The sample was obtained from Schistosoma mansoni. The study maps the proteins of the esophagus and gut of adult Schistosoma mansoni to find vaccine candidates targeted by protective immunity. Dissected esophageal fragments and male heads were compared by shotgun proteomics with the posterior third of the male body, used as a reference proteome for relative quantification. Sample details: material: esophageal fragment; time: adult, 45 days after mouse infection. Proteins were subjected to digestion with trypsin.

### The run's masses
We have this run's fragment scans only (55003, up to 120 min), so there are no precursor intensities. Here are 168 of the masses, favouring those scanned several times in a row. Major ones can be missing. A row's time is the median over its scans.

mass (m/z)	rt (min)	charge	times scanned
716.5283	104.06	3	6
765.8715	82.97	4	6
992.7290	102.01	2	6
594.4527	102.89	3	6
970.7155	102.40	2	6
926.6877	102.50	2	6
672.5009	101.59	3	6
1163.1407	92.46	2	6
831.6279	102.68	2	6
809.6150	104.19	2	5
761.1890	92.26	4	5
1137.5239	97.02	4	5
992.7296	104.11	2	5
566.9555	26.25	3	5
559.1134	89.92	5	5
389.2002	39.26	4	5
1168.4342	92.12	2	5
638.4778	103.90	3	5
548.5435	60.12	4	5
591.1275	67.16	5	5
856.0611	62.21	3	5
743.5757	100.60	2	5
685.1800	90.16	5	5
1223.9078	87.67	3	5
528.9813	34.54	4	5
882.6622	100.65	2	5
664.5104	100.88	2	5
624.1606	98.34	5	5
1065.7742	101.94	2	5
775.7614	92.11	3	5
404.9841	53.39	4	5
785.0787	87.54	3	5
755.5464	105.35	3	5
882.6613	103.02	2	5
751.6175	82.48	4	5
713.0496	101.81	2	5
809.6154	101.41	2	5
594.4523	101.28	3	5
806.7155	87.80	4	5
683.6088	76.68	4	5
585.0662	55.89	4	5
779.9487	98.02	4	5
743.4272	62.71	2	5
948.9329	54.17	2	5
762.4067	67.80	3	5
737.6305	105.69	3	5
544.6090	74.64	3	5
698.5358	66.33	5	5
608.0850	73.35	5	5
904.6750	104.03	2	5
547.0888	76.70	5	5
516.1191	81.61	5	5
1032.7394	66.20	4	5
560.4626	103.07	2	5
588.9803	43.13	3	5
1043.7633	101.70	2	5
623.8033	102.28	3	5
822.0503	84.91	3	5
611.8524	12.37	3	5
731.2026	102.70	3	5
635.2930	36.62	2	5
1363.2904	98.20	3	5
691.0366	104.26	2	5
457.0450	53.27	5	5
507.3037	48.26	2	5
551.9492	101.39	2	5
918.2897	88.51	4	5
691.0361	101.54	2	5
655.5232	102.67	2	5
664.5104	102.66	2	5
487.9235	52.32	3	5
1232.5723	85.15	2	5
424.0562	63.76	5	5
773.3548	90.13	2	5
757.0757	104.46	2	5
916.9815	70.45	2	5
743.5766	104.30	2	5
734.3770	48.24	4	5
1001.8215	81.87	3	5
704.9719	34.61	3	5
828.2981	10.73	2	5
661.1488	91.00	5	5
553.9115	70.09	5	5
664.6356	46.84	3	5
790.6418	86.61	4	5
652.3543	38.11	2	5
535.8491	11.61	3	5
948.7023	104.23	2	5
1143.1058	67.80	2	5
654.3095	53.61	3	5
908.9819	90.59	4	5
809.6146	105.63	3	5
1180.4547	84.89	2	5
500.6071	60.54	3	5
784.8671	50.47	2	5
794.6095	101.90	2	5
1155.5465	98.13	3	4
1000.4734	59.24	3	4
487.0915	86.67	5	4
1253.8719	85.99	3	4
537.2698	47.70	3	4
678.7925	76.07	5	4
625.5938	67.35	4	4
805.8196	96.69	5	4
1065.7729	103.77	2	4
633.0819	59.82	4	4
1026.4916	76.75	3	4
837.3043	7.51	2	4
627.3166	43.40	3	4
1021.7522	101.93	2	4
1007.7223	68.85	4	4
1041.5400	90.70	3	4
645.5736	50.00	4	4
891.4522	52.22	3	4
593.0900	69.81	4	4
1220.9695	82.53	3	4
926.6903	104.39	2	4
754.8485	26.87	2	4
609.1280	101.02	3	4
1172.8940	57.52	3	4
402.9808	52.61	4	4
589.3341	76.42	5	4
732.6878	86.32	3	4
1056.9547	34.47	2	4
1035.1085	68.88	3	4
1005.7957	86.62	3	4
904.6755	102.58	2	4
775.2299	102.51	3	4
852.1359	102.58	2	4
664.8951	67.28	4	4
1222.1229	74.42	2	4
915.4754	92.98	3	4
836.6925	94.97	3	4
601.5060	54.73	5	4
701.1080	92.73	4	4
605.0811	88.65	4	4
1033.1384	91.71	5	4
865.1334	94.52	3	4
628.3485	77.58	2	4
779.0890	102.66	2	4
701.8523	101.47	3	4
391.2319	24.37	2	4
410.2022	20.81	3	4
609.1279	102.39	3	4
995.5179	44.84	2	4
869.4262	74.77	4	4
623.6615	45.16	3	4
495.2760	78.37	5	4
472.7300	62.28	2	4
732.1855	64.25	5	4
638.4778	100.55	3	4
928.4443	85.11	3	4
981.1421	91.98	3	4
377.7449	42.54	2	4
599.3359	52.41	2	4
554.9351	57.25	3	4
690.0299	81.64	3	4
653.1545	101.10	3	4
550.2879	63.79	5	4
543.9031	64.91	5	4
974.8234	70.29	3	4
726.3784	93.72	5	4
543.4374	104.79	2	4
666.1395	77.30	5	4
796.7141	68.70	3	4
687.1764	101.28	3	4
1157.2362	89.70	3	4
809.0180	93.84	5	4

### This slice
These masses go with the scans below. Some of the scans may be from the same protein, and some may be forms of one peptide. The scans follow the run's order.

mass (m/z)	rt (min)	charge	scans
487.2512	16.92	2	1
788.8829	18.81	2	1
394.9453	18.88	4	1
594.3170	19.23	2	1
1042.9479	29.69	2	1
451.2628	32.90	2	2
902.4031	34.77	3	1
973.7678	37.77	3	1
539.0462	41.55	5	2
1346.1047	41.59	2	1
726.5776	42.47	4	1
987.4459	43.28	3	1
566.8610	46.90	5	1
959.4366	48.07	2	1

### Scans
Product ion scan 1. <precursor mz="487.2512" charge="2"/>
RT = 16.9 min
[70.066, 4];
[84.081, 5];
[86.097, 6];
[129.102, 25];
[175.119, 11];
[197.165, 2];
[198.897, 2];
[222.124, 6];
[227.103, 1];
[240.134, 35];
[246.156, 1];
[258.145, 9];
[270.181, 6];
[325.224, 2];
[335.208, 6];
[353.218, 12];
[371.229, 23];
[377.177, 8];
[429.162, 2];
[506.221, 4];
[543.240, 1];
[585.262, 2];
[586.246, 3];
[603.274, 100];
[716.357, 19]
Peptide: EKIPESDR, secure, 99%
Source protein: Heat shock 70 kDa protein homolog (P08418)
Assigned peaks:
70.066 immonium P
84.081 immonium K-NH3
86.097 immonium L/I
175.119 y1
227.103 internal PE
240.134 b2-H2O
258.145 b2
353.218 b3-H2O
371.229 b3
377.177 y3
429.162 internal PESD
506.221 y4
585.262 y5-H2O
586.246 y5-NH3
603.274 y5
716.357 y6

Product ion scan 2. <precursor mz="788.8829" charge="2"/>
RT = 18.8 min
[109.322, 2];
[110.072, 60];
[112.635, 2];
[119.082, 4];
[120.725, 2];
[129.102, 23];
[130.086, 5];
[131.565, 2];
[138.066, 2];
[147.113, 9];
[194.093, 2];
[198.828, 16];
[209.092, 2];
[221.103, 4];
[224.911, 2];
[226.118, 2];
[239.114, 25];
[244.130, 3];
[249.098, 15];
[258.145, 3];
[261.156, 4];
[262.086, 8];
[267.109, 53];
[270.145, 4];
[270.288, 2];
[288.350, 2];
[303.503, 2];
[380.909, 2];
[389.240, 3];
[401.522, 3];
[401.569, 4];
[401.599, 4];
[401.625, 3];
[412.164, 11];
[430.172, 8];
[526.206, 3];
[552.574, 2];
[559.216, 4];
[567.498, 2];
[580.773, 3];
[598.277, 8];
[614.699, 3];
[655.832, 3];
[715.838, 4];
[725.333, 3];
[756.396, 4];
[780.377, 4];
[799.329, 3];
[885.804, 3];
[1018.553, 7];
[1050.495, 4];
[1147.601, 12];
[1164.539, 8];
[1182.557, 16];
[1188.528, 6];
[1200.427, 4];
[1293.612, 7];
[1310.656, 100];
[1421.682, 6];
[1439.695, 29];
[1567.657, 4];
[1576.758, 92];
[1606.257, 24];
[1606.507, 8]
Peptide: HEYESKREELEK, secure, 99%
Source protein: Heat shock 70 kDa protein homolog (P08418)
Assigned peaks:
110.072 immonium H
129.102 y1-H2O
130.086 y1-NH3
147.113 y1
239.114 a2
249.098 b2-H2O
258.145 y2-H2O
267.109 b2
389.240 y3
412.164 b3-H2O
430.172 b3
559.216 b4
655.832 y10++
715.838 b11++
780.377 parent-NH3++
1018.553 y8
1147.601 y9
1188.528 b9
1310.656 y10
1421.682 y11-H2O
1439.695 y11
1576.758 parent

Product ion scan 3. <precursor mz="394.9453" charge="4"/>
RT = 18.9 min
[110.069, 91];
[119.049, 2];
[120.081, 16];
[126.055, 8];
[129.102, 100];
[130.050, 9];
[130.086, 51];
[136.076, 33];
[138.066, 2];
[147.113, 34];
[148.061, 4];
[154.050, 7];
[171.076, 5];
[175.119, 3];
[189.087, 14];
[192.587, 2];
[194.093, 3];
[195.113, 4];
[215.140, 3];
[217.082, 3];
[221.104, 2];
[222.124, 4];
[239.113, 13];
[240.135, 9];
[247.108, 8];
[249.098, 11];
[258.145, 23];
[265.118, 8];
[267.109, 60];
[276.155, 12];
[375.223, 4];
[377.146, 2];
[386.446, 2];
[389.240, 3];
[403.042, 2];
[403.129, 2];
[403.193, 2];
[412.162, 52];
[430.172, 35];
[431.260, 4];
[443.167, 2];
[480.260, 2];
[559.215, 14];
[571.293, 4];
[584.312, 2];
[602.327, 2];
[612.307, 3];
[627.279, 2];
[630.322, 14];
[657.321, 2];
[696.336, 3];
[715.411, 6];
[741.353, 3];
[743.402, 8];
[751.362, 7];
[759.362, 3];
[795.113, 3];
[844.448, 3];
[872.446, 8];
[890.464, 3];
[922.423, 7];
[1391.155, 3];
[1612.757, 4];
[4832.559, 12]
Same neutral mass as scan 2, in a different charge state and at about the same time. The peaks in common include that scan's b2, b3, b4, y1 and y3.
Peptide: HEYESKREELEK, secure, 98%
Source protein: Heat shock 70 kDa protein homolog (P08418)
Assigned peaks:
110.069 immonium H
129.102 y1-H2O
130.086 y1-NH3
136.076 immonium Y
147.113 y1
189.087 internal ES-CO
217.082 internal ES
239.113 a2
249.098 b2-H2O
258.145 y2-H2O
267.109 b2
276.155 y2
389.240 y3
412.162 b3-H2O
430.172 b3
559.215 b4

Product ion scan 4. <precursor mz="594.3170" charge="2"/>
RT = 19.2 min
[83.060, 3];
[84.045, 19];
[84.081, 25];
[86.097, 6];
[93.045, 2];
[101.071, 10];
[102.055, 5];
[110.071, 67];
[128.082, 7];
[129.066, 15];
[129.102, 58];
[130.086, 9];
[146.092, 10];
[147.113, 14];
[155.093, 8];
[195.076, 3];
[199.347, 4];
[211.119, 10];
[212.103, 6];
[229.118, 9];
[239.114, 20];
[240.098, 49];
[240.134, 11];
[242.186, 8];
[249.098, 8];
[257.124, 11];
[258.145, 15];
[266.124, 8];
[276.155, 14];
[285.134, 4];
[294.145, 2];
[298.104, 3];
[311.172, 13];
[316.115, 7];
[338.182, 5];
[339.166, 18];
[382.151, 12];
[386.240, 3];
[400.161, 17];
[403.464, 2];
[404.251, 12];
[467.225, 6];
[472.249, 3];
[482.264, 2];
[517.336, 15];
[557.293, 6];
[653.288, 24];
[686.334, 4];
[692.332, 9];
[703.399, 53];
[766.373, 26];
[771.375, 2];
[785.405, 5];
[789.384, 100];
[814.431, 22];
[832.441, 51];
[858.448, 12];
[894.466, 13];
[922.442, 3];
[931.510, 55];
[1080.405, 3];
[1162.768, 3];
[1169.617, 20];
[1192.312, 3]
Peptide: QQVEGELKEK, secure, 99%
Source protein: Heat shock 70 kDa protein homolog (P08418)
Assigned peaks:
84.045 immonium E-H2O
84.081 immonium K-NH3
86.097 immonium L/I
101.071 a1
102.055 immonium E
129.102 y1-H2O
130.086 y1-NH3
147.113 y1
229.118 internal VE
239.114 b2-H2O
240.098 b2-NH3
242.186 internal LK
257.124 b2
258.145 y2-H2O
276.155 y2
298.104 internal EGE-H2O
316.115 internal EGE
338.182 b3-H2O
339.166 b3-NH3
386.240 y3-H2O
404.251 y3
467.225 b4-H2O
517.336 y4
653.288 b6-H2O
703.399 y6
766.373 b7-H2O
814.431 y7-H2O
832.441 y7
894.466 b8-H2O
931.510 y8

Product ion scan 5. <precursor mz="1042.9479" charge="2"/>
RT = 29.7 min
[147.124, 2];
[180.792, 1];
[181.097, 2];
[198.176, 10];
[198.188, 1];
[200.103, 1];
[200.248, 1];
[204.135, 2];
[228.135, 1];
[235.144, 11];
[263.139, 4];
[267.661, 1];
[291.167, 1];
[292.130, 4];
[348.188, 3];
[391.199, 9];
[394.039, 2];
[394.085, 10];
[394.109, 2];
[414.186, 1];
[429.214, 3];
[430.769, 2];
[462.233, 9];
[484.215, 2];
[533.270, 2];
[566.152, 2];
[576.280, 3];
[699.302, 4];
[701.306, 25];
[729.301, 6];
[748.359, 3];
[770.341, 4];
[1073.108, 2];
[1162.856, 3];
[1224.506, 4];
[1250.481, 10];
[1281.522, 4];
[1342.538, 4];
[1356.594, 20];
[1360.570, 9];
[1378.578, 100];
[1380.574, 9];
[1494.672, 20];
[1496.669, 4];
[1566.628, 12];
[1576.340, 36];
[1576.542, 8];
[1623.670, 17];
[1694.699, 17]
Peptide: VYQAGGMPGGMHEASGAGGGSGK and a sodium ion in place of a proton (+21.982 Da), position not fixed by the fragments, probable, 90%
Source protein: Heat shock 70 kDa protein homolog (P08418)
Assigned peaks:
200.103 internal QA
204.135 y2
235.144 a2
263.139 b2
291.167 y3
292.130 internal YQ
348.188 y4
391.199 b3
462.233 b4
533.270 y7
576.280 b6
748.359 y10
1224.506 y14
1281.522 y15
1360.570 y16-H2O
1378.578 y16
1566.628 y18
1623.670 b17
1694.699 y20

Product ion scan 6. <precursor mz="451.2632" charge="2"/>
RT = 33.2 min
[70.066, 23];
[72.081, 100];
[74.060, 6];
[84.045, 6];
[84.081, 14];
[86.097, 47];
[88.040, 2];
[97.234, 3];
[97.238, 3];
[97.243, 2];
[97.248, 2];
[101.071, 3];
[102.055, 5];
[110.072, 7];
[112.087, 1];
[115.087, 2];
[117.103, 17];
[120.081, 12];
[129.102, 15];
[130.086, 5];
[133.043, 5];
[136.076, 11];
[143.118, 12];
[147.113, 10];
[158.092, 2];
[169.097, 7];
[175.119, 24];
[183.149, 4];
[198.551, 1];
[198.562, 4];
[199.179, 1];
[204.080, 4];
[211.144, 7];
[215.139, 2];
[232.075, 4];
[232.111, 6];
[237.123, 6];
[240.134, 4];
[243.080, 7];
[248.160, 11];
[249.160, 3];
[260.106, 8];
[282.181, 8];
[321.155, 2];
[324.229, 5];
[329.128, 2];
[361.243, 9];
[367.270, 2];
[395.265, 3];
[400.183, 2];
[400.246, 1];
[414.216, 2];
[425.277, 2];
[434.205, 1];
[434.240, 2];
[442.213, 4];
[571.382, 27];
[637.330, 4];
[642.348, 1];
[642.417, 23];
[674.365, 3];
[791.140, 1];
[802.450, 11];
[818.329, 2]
Peptide: VC[Carbamidomethyl]APIITK, secure, 99%
Source protein: Heat shock 70 kDa protein homolog (P08418)
Assigned peaks:
70.066 immonium P
72.081 immonium V
74.060 immonium T
84.081 immonium K-NH3
86.097 immonium L/I
129.102 y1-H2O
130.086 y1-NH3
133.043 immonium C(cam)
147.113 y1
169.097 internal AP
183.149 internal PI-CO
204.080 internal C[Carbamidomethyl]A-CO
211.144 internal PI
215.139 internal IT
232.075 internal C[Carbamidomethyl]A
232.111 a2
248.160 y2
260.106 b2
282.181 internal API
324.229 internal PII
329.128 internal C[Carbamidomethyl]AP
361.243 y3
395.265 internal APII
425.277 internal PIIT
442.213 internal C[Carbamidomethyl]API
571.382 y5
642.417 y6
802.450 y7

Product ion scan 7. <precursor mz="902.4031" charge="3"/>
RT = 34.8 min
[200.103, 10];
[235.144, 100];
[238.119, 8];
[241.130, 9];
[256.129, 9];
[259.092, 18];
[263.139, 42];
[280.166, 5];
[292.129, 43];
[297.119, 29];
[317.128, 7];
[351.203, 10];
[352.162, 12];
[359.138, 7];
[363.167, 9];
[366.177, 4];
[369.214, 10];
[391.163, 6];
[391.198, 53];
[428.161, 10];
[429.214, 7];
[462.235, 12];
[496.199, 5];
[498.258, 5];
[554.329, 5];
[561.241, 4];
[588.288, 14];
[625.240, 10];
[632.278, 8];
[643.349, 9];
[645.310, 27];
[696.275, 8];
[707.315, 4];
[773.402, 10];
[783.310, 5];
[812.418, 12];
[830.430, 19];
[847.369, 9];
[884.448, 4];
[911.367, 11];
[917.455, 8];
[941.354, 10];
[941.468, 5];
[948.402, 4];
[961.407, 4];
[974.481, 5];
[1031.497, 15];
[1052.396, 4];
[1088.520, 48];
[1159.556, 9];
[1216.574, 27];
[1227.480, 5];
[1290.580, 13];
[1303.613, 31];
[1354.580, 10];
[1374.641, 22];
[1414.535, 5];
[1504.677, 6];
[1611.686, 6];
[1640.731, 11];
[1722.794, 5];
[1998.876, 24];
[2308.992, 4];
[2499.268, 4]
Against scan 5, this peptide measures about 620.31 Da heavier. Recurring here: that scan's b2, b3 and b4. Shifted by that mass: scan 5's y16 to 1998.876 (y22 here).
Peptide: VYQAGGMP[Oxidation]GGMHEASGAGGGSGKGPTIEE, favoured, 80% or VYQAGGMPGGM[Oxidation]HEASGAGGGSGKGPTIEE, outside chance, 15%
Source protein: Heat shock 70 kDa protein homolog (P08418)
Assigned peaks under the best match:
200.103 internal QA
235.144 a2
238.119 internal GPT-H2O
256.129 internal GPT
259.092 y2-H2O
263.139 b2
292.129 internal YQ
317.128 internal AGGM
359.138 internal GGMP[Oxidation]
363.167 internal YQA
369.214 internal GPTI
391.198 b3
462.235 b4
496.199 internal P[Oxidation]GGMH
588.288 y5
625.240 internal P[Oxidation]GGMHE
645.310 y6
707.315 b7
773.402 y7
812.418 y8-H2O
830.430 y8
917.455 y9
974.481 y10
1031.497 y11
1088.520 y12
1159.556 y13
1216.574 y14
1303.613 y15
1374.641 y16
1640.731 y18
1998.876 y22

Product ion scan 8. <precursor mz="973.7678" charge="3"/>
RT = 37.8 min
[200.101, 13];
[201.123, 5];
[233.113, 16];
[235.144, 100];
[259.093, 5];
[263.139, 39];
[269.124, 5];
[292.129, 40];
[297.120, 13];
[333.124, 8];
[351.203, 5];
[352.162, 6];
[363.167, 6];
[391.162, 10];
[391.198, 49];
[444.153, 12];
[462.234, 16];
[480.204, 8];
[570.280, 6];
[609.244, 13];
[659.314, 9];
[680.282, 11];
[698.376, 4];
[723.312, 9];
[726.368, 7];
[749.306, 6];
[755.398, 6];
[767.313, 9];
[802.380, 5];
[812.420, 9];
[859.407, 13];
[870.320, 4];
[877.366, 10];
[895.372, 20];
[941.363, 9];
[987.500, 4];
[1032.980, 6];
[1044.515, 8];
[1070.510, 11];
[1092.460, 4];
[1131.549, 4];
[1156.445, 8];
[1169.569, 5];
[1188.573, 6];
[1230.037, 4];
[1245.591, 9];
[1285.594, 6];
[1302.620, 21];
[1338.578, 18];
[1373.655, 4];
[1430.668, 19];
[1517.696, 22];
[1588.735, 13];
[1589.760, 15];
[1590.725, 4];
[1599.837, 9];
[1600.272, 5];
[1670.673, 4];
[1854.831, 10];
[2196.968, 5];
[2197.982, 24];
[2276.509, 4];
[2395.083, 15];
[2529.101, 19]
Relative to scan 5, the neutral mass is about 834.40 Da heavier. Recurring here: scan 5's b2, b3 and b4. Shifted by that mass: that scan's y20 to 2529.101 (y28 here).
Peptide: VYQAGGM[Oxidation]PGGMHEASGAGGGSGKGPTIEEVD, secure, 98%
Source protein: Heat shock 70 kDa protein homolog (P08418)
Assigned peaks:
200.101 internal QA
233.113 y2
235.144 a2
259.093 internal EE
263.139 b2
292.129 internal YQ
333.124 internal AGGM[Oxidation]
363.167 internal YQA
391.198 b3
462.234 b4
480.204 internal PGGMH
609.244 internal PGGMHE
659.314 b7-CH4SO
723.312 b7
802.380 y7
859.407 y8
987.500 y9
1044.515 y10
1131.549 y11
1188.573 y12
1245.591 y13
1285.594 y14-NH3
1302.620 y14
1338.578 b14-CH4SO
1373.655 y15
1430.668 y16
1517.696 y17
1588.735 y18
1854.831 y20
2196.968 y24
2529.101 y28

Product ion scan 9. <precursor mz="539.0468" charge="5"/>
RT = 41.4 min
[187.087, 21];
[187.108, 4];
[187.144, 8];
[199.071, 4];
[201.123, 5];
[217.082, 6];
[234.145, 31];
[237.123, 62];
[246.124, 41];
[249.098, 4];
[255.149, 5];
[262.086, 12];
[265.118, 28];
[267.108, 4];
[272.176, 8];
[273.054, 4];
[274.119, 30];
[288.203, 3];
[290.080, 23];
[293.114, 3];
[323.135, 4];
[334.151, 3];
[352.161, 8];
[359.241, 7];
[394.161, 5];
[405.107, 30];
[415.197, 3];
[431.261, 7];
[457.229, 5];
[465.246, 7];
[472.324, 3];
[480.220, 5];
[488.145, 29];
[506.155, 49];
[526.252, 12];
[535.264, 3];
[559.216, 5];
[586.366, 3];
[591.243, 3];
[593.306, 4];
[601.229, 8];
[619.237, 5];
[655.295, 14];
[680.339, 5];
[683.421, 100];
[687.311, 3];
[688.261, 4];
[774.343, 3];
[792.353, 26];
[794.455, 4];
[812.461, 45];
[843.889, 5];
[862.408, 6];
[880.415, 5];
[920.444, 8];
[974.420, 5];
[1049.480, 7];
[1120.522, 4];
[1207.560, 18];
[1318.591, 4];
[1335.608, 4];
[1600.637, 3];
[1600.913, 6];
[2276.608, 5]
Peptide: C[Carbamidomethyl]EDTISWLDVHQSAEKHEYESK, secure, 99%
Source protein: Heat shock 70 kDa protein homolog (P08418)
Assigned peaks:
234.145 y2
262.086 a2
290.080 b2
352.161 internal DVH
405.107 b3
415.197 internal WLD
465.246 internal LDVH
480.220 internal DVHQ
488.145 b4-H2O
506.155 b4
526.252 y4
559.216 internal HEYE
591.243 a5
601.229 b5-H2O
619.237 b5
655.295 y5
688.261 b6-H2O
774.343 y6-H2O
792.353 y6
843.889 y14++
920.444 y7
1049.480 y8
1120.522 y9
1207.560 y10
1318.591 y11-NH3
1335.608 y11
Looks chimeric with: TYEPNLALR, charge 2, m/z 538.79; its peaks: b2 265.118, y2 288.203, y3 359.241, b3 394.161, y4 472.324, y5 586.366, y6 683.421, y7 812.461

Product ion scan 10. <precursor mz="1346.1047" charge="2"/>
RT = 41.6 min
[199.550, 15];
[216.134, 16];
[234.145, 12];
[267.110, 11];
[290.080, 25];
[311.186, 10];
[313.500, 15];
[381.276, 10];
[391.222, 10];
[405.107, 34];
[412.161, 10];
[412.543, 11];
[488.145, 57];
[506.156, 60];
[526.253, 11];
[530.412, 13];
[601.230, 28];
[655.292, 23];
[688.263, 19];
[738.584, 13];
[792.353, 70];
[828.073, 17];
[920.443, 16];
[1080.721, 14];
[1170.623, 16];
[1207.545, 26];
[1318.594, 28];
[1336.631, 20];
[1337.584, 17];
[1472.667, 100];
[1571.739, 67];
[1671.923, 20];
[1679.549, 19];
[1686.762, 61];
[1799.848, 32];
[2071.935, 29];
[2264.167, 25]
Same neutral mass as scan 9, in a different charge state and at about the same time. The peaks in common include that scan's b3, b4, y2, y4, y5, y6, y7 and y10.
Peptide: C[Carbamidomethyl]EDTISWLDVHQSAEKHEYESK, secure, 99%
Source protein: Heat shock 70 kDa protein homolog (P08418)
Assigned peaks:
216.134 y2-H2O
234.145 y2
267.110 internal HE
290.080 b2
405.107 b3
488.145 b4-H2O
506.156 b4
526.253 y4
601.230 b5-H2O
655.292 y5
688.263 b6-H2O
792.353 y6
920.443 y7
1207.545 y10
1318.594 y11-NH3
1337.584 parent-NH3++
1472.667 y12
1571.739 y13
1686.762 y14
1799.848 y15

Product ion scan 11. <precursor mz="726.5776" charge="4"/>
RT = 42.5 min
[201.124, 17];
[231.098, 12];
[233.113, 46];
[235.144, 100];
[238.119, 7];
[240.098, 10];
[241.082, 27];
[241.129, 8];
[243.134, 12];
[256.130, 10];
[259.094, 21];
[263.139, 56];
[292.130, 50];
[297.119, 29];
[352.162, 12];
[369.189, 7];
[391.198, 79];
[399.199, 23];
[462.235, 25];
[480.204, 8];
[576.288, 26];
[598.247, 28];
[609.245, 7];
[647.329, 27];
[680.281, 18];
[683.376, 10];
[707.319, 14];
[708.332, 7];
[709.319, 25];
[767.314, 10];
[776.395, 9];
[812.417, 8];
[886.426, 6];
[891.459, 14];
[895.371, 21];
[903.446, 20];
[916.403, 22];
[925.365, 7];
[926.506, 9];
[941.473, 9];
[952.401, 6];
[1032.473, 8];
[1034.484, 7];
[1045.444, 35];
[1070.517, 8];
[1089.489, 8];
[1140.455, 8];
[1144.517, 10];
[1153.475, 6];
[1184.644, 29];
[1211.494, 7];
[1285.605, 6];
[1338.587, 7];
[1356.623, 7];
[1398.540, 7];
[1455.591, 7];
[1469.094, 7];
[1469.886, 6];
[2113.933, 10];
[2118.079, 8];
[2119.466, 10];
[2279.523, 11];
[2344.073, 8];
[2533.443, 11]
Compared with scan 8, this peptide measures about 16.00 Da lighter. Recurring here: that scan's b2, b3, b4 and y2. Moved by the same mass: that scan's b7 to 707.319.
Peptide: VYQAGGMPGGMHEASGAGGGSGKGPTIEEVD, uncertain, 60%
Source protein: Heat shock 70 kDa protein homolog (P08418), if the peptide is right
Assigned peaks:
233.113 y2
235.144 a2
238.119 internal GPT-H2O
256.130 internal GPT
263.139 b2
391.198 b3
462.235 b4
480.204 internal PGGMH
609.245 internal PGGMHE
707.319 b7
1356.623 y15-NH3

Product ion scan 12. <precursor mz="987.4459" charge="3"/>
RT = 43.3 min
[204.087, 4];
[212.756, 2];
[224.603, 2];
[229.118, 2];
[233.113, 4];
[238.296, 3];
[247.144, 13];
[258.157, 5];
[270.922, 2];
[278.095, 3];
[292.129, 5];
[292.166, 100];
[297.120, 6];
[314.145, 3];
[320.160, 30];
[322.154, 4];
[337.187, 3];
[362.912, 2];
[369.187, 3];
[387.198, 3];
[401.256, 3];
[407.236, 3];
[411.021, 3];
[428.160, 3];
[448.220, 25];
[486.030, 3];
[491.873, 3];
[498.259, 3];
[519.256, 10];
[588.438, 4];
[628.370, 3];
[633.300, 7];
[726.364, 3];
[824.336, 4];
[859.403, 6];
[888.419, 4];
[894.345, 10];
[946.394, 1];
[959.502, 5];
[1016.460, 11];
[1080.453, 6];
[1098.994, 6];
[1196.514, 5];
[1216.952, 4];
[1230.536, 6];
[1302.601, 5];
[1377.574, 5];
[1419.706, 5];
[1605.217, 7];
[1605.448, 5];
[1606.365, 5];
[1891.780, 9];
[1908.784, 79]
Peptide: [Carbamidomethyl]-VYQAGGMPGGMHEASGAGGGSGKGPTIEEVD, uncertain, 40%
Source protein: Heat shock 70 kDa protein homolog (P08418), if the peptide is right
Assigned peaks:
229.118 internal EV
233.113 y2
292.129 internal YQ
292.166 a2
314.145 internal QAGG
320.160 b2
448.220 b3
519.256 b4
633.300 b6
859.403 y8
1098.994 y24++

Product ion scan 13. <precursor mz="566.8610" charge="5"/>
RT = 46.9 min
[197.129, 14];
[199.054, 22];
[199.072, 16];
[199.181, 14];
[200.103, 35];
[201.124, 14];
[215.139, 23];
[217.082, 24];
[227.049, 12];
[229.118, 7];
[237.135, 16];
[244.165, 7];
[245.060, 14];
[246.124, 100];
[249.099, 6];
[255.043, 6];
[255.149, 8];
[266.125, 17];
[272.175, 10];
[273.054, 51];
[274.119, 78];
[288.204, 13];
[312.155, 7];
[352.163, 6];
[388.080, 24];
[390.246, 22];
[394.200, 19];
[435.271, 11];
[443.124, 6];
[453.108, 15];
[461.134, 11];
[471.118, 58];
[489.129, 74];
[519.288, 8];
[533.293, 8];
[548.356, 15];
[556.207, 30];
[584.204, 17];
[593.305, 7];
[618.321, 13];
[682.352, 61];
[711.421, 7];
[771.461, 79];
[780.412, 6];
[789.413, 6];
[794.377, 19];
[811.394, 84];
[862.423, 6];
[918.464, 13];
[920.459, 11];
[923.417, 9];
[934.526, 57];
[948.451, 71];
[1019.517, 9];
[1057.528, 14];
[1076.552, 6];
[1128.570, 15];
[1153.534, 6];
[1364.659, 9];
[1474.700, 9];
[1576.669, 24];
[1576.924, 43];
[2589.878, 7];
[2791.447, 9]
Peptide: C[Pyro-carbamidomethyl]EDTISWLDVHQSAEKHEYESKR, uncertain, 40%
Source protein: Heat shock 70 kDa protein homolog (P08418), if the peptide is right
Assigned peaks:
245.060 a2
255.043 b2-H2O
273.054 b2
352.163 internal DVH
388.080 b3
390.246 y3
461.134 a4
471.118 b4-H2O
489.129 b4
519.288 y4
584.204 b5-H2O
682.352 y5
811.394 y6
948.451 y7
1076.552 y8
1474.700 y12-NH3

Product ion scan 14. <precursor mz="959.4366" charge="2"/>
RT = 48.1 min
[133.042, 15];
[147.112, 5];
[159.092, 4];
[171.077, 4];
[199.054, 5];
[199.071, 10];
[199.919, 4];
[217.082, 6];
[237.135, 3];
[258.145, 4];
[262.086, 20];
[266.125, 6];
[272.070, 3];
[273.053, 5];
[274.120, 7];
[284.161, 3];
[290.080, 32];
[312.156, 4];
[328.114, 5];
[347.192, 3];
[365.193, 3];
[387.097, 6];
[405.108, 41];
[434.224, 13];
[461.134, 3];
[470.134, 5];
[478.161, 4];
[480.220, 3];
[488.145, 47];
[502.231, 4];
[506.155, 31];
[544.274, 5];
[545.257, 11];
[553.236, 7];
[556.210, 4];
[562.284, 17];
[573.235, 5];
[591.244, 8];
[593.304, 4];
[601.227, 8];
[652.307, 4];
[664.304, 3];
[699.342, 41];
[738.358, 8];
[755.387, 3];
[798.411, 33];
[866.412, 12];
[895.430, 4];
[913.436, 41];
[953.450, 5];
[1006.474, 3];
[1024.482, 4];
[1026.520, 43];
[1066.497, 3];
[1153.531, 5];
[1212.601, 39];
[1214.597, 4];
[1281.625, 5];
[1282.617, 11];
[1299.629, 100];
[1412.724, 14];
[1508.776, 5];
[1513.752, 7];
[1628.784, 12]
Compared with scan 10, the neutral mass is about 773.34 Da lighter. The peaks in common include scan 10's b2, b3 and b4. Moved by the same mass: scan 10's y7 to 147.112 (y1 here), y12 to 699.342 (y6 here), y13 to 798.411 (y7 here), y14 to 913.436 (y8 here), y15 to 1026.520 (y9 here).
Peptide: C[Carbamidomethyl]EDTISWLDVHQSAEK, secure, 99%
Source protein: Heat shock 70 kDa protein homolog (P08418)
Assigned peaks:
133.042 a1
147.112 y1
159.092 immonium W
199.071 internal DT-H2O
217.082 internal DT
237.135 internal VH
258.145 y2-H2O
262.086 a2
266.125 internal HQ
272.070 b2-H2O
274.120 internal SW
290.080 b2
347.192 y3
365.193 internal VHQ
387.097 b3-H2O
405.108 b3
434.224 y4
478.161 a4
480.220 internal DVHQ
488.145 b4-H2O
502.231 internal SWLD
506.155 b4
544.274 y5-H2O
545.257 y5-NH3
562.284 y5
601.227 b5-H2O
699.342 y6
798.411 y7
895.430 y8-H2O
913.436 y8
1026.520 y9
1212.601 y10
1281.625 y11-H2O
1282.617 y11-NH3
1299.629 y11
1412.724 y12
1513.752 y13
1628.784 y14

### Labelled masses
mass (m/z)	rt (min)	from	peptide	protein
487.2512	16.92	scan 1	EKIPESDR	Heat shock 70 kDa protein homolog (P08418)
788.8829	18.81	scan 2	HEYESKREELEK	Heat shock 70 kDa protein homolog (P08418)
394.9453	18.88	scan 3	HEYESKREELEK	Heat shock 70 kDa protein homolog (P08418)
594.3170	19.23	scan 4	QQVEGELKEK	Heat shock 70 kDa protein homolog (P08418)
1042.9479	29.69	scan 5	VYQAGGMPGGMHEASGAGGGSGK with a sodium ion in place of a proton (+21.982 Da); the site is not settled	Heat shock 70 kDa protein homolog (P08418)
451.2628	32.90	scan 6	VC[Carbamidomethyl]APIITK	Heat shock 70 kDa protein homolog (P08418)
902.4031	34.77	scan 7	VYQAGGMP[Oxidation]GGMHEASGAGGGSGKGPTIEE (site uncertain)	Heat shock 70 kDa protein homolog (P08418)
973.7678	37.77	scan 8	VYQAGGM[Oxidation]PGGMHEASGAGGGSGKGPTIEEVD	Heat shock 70 kDa protein homolog (P08418)
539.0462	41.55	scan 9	C[Carbamidomethyl]EDTISWLDVHQSAEKHEYESK	Heat shock 70 kDa protein homolog (P08418)
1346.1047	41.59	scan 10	C[Carbamidomethyl]EDTISWLDVHQSAEKHEYESK	Heat shock 70 kDa protein homolog (P08418)
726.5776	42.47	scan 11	VYQAGGMPGGMHEASGAGGGSGKGPTIEEVD (uncertain)	Heat shock 70 kDa protein homolog (P08418), if the peptide is right
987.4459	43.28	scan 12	[Carbamidomethyl]-VYQAGGMPGGMHEASGAGGGSGKGPTIEEVD (only a guess)	Heat shock 70 kDa protein homolog (P08418), if the peptide is right
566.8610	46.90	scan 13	C[Pyro-carbamidomethyl]EDTISWLDVHQSAEKHEYESKR (only a guess)	Heat shock 70 kDa protein homolog (P08418), if the peptide is right
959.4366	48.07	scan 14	C[Carbamidomethyl]EDTISWLDVHQSAEK	Heat shock 70 kDa protein homolog (P08418)

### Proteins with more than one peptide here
- Scans 1, 2, 3, 4, 5, 6, 7, 8, 9, 10 and 14: 9 peptides of Heat shock 70 kDa protein homolog (P08418). These scans cover residues 549-564 and 571-637 of its 637 residues. Scans 11, 12 and 13 may belong here too.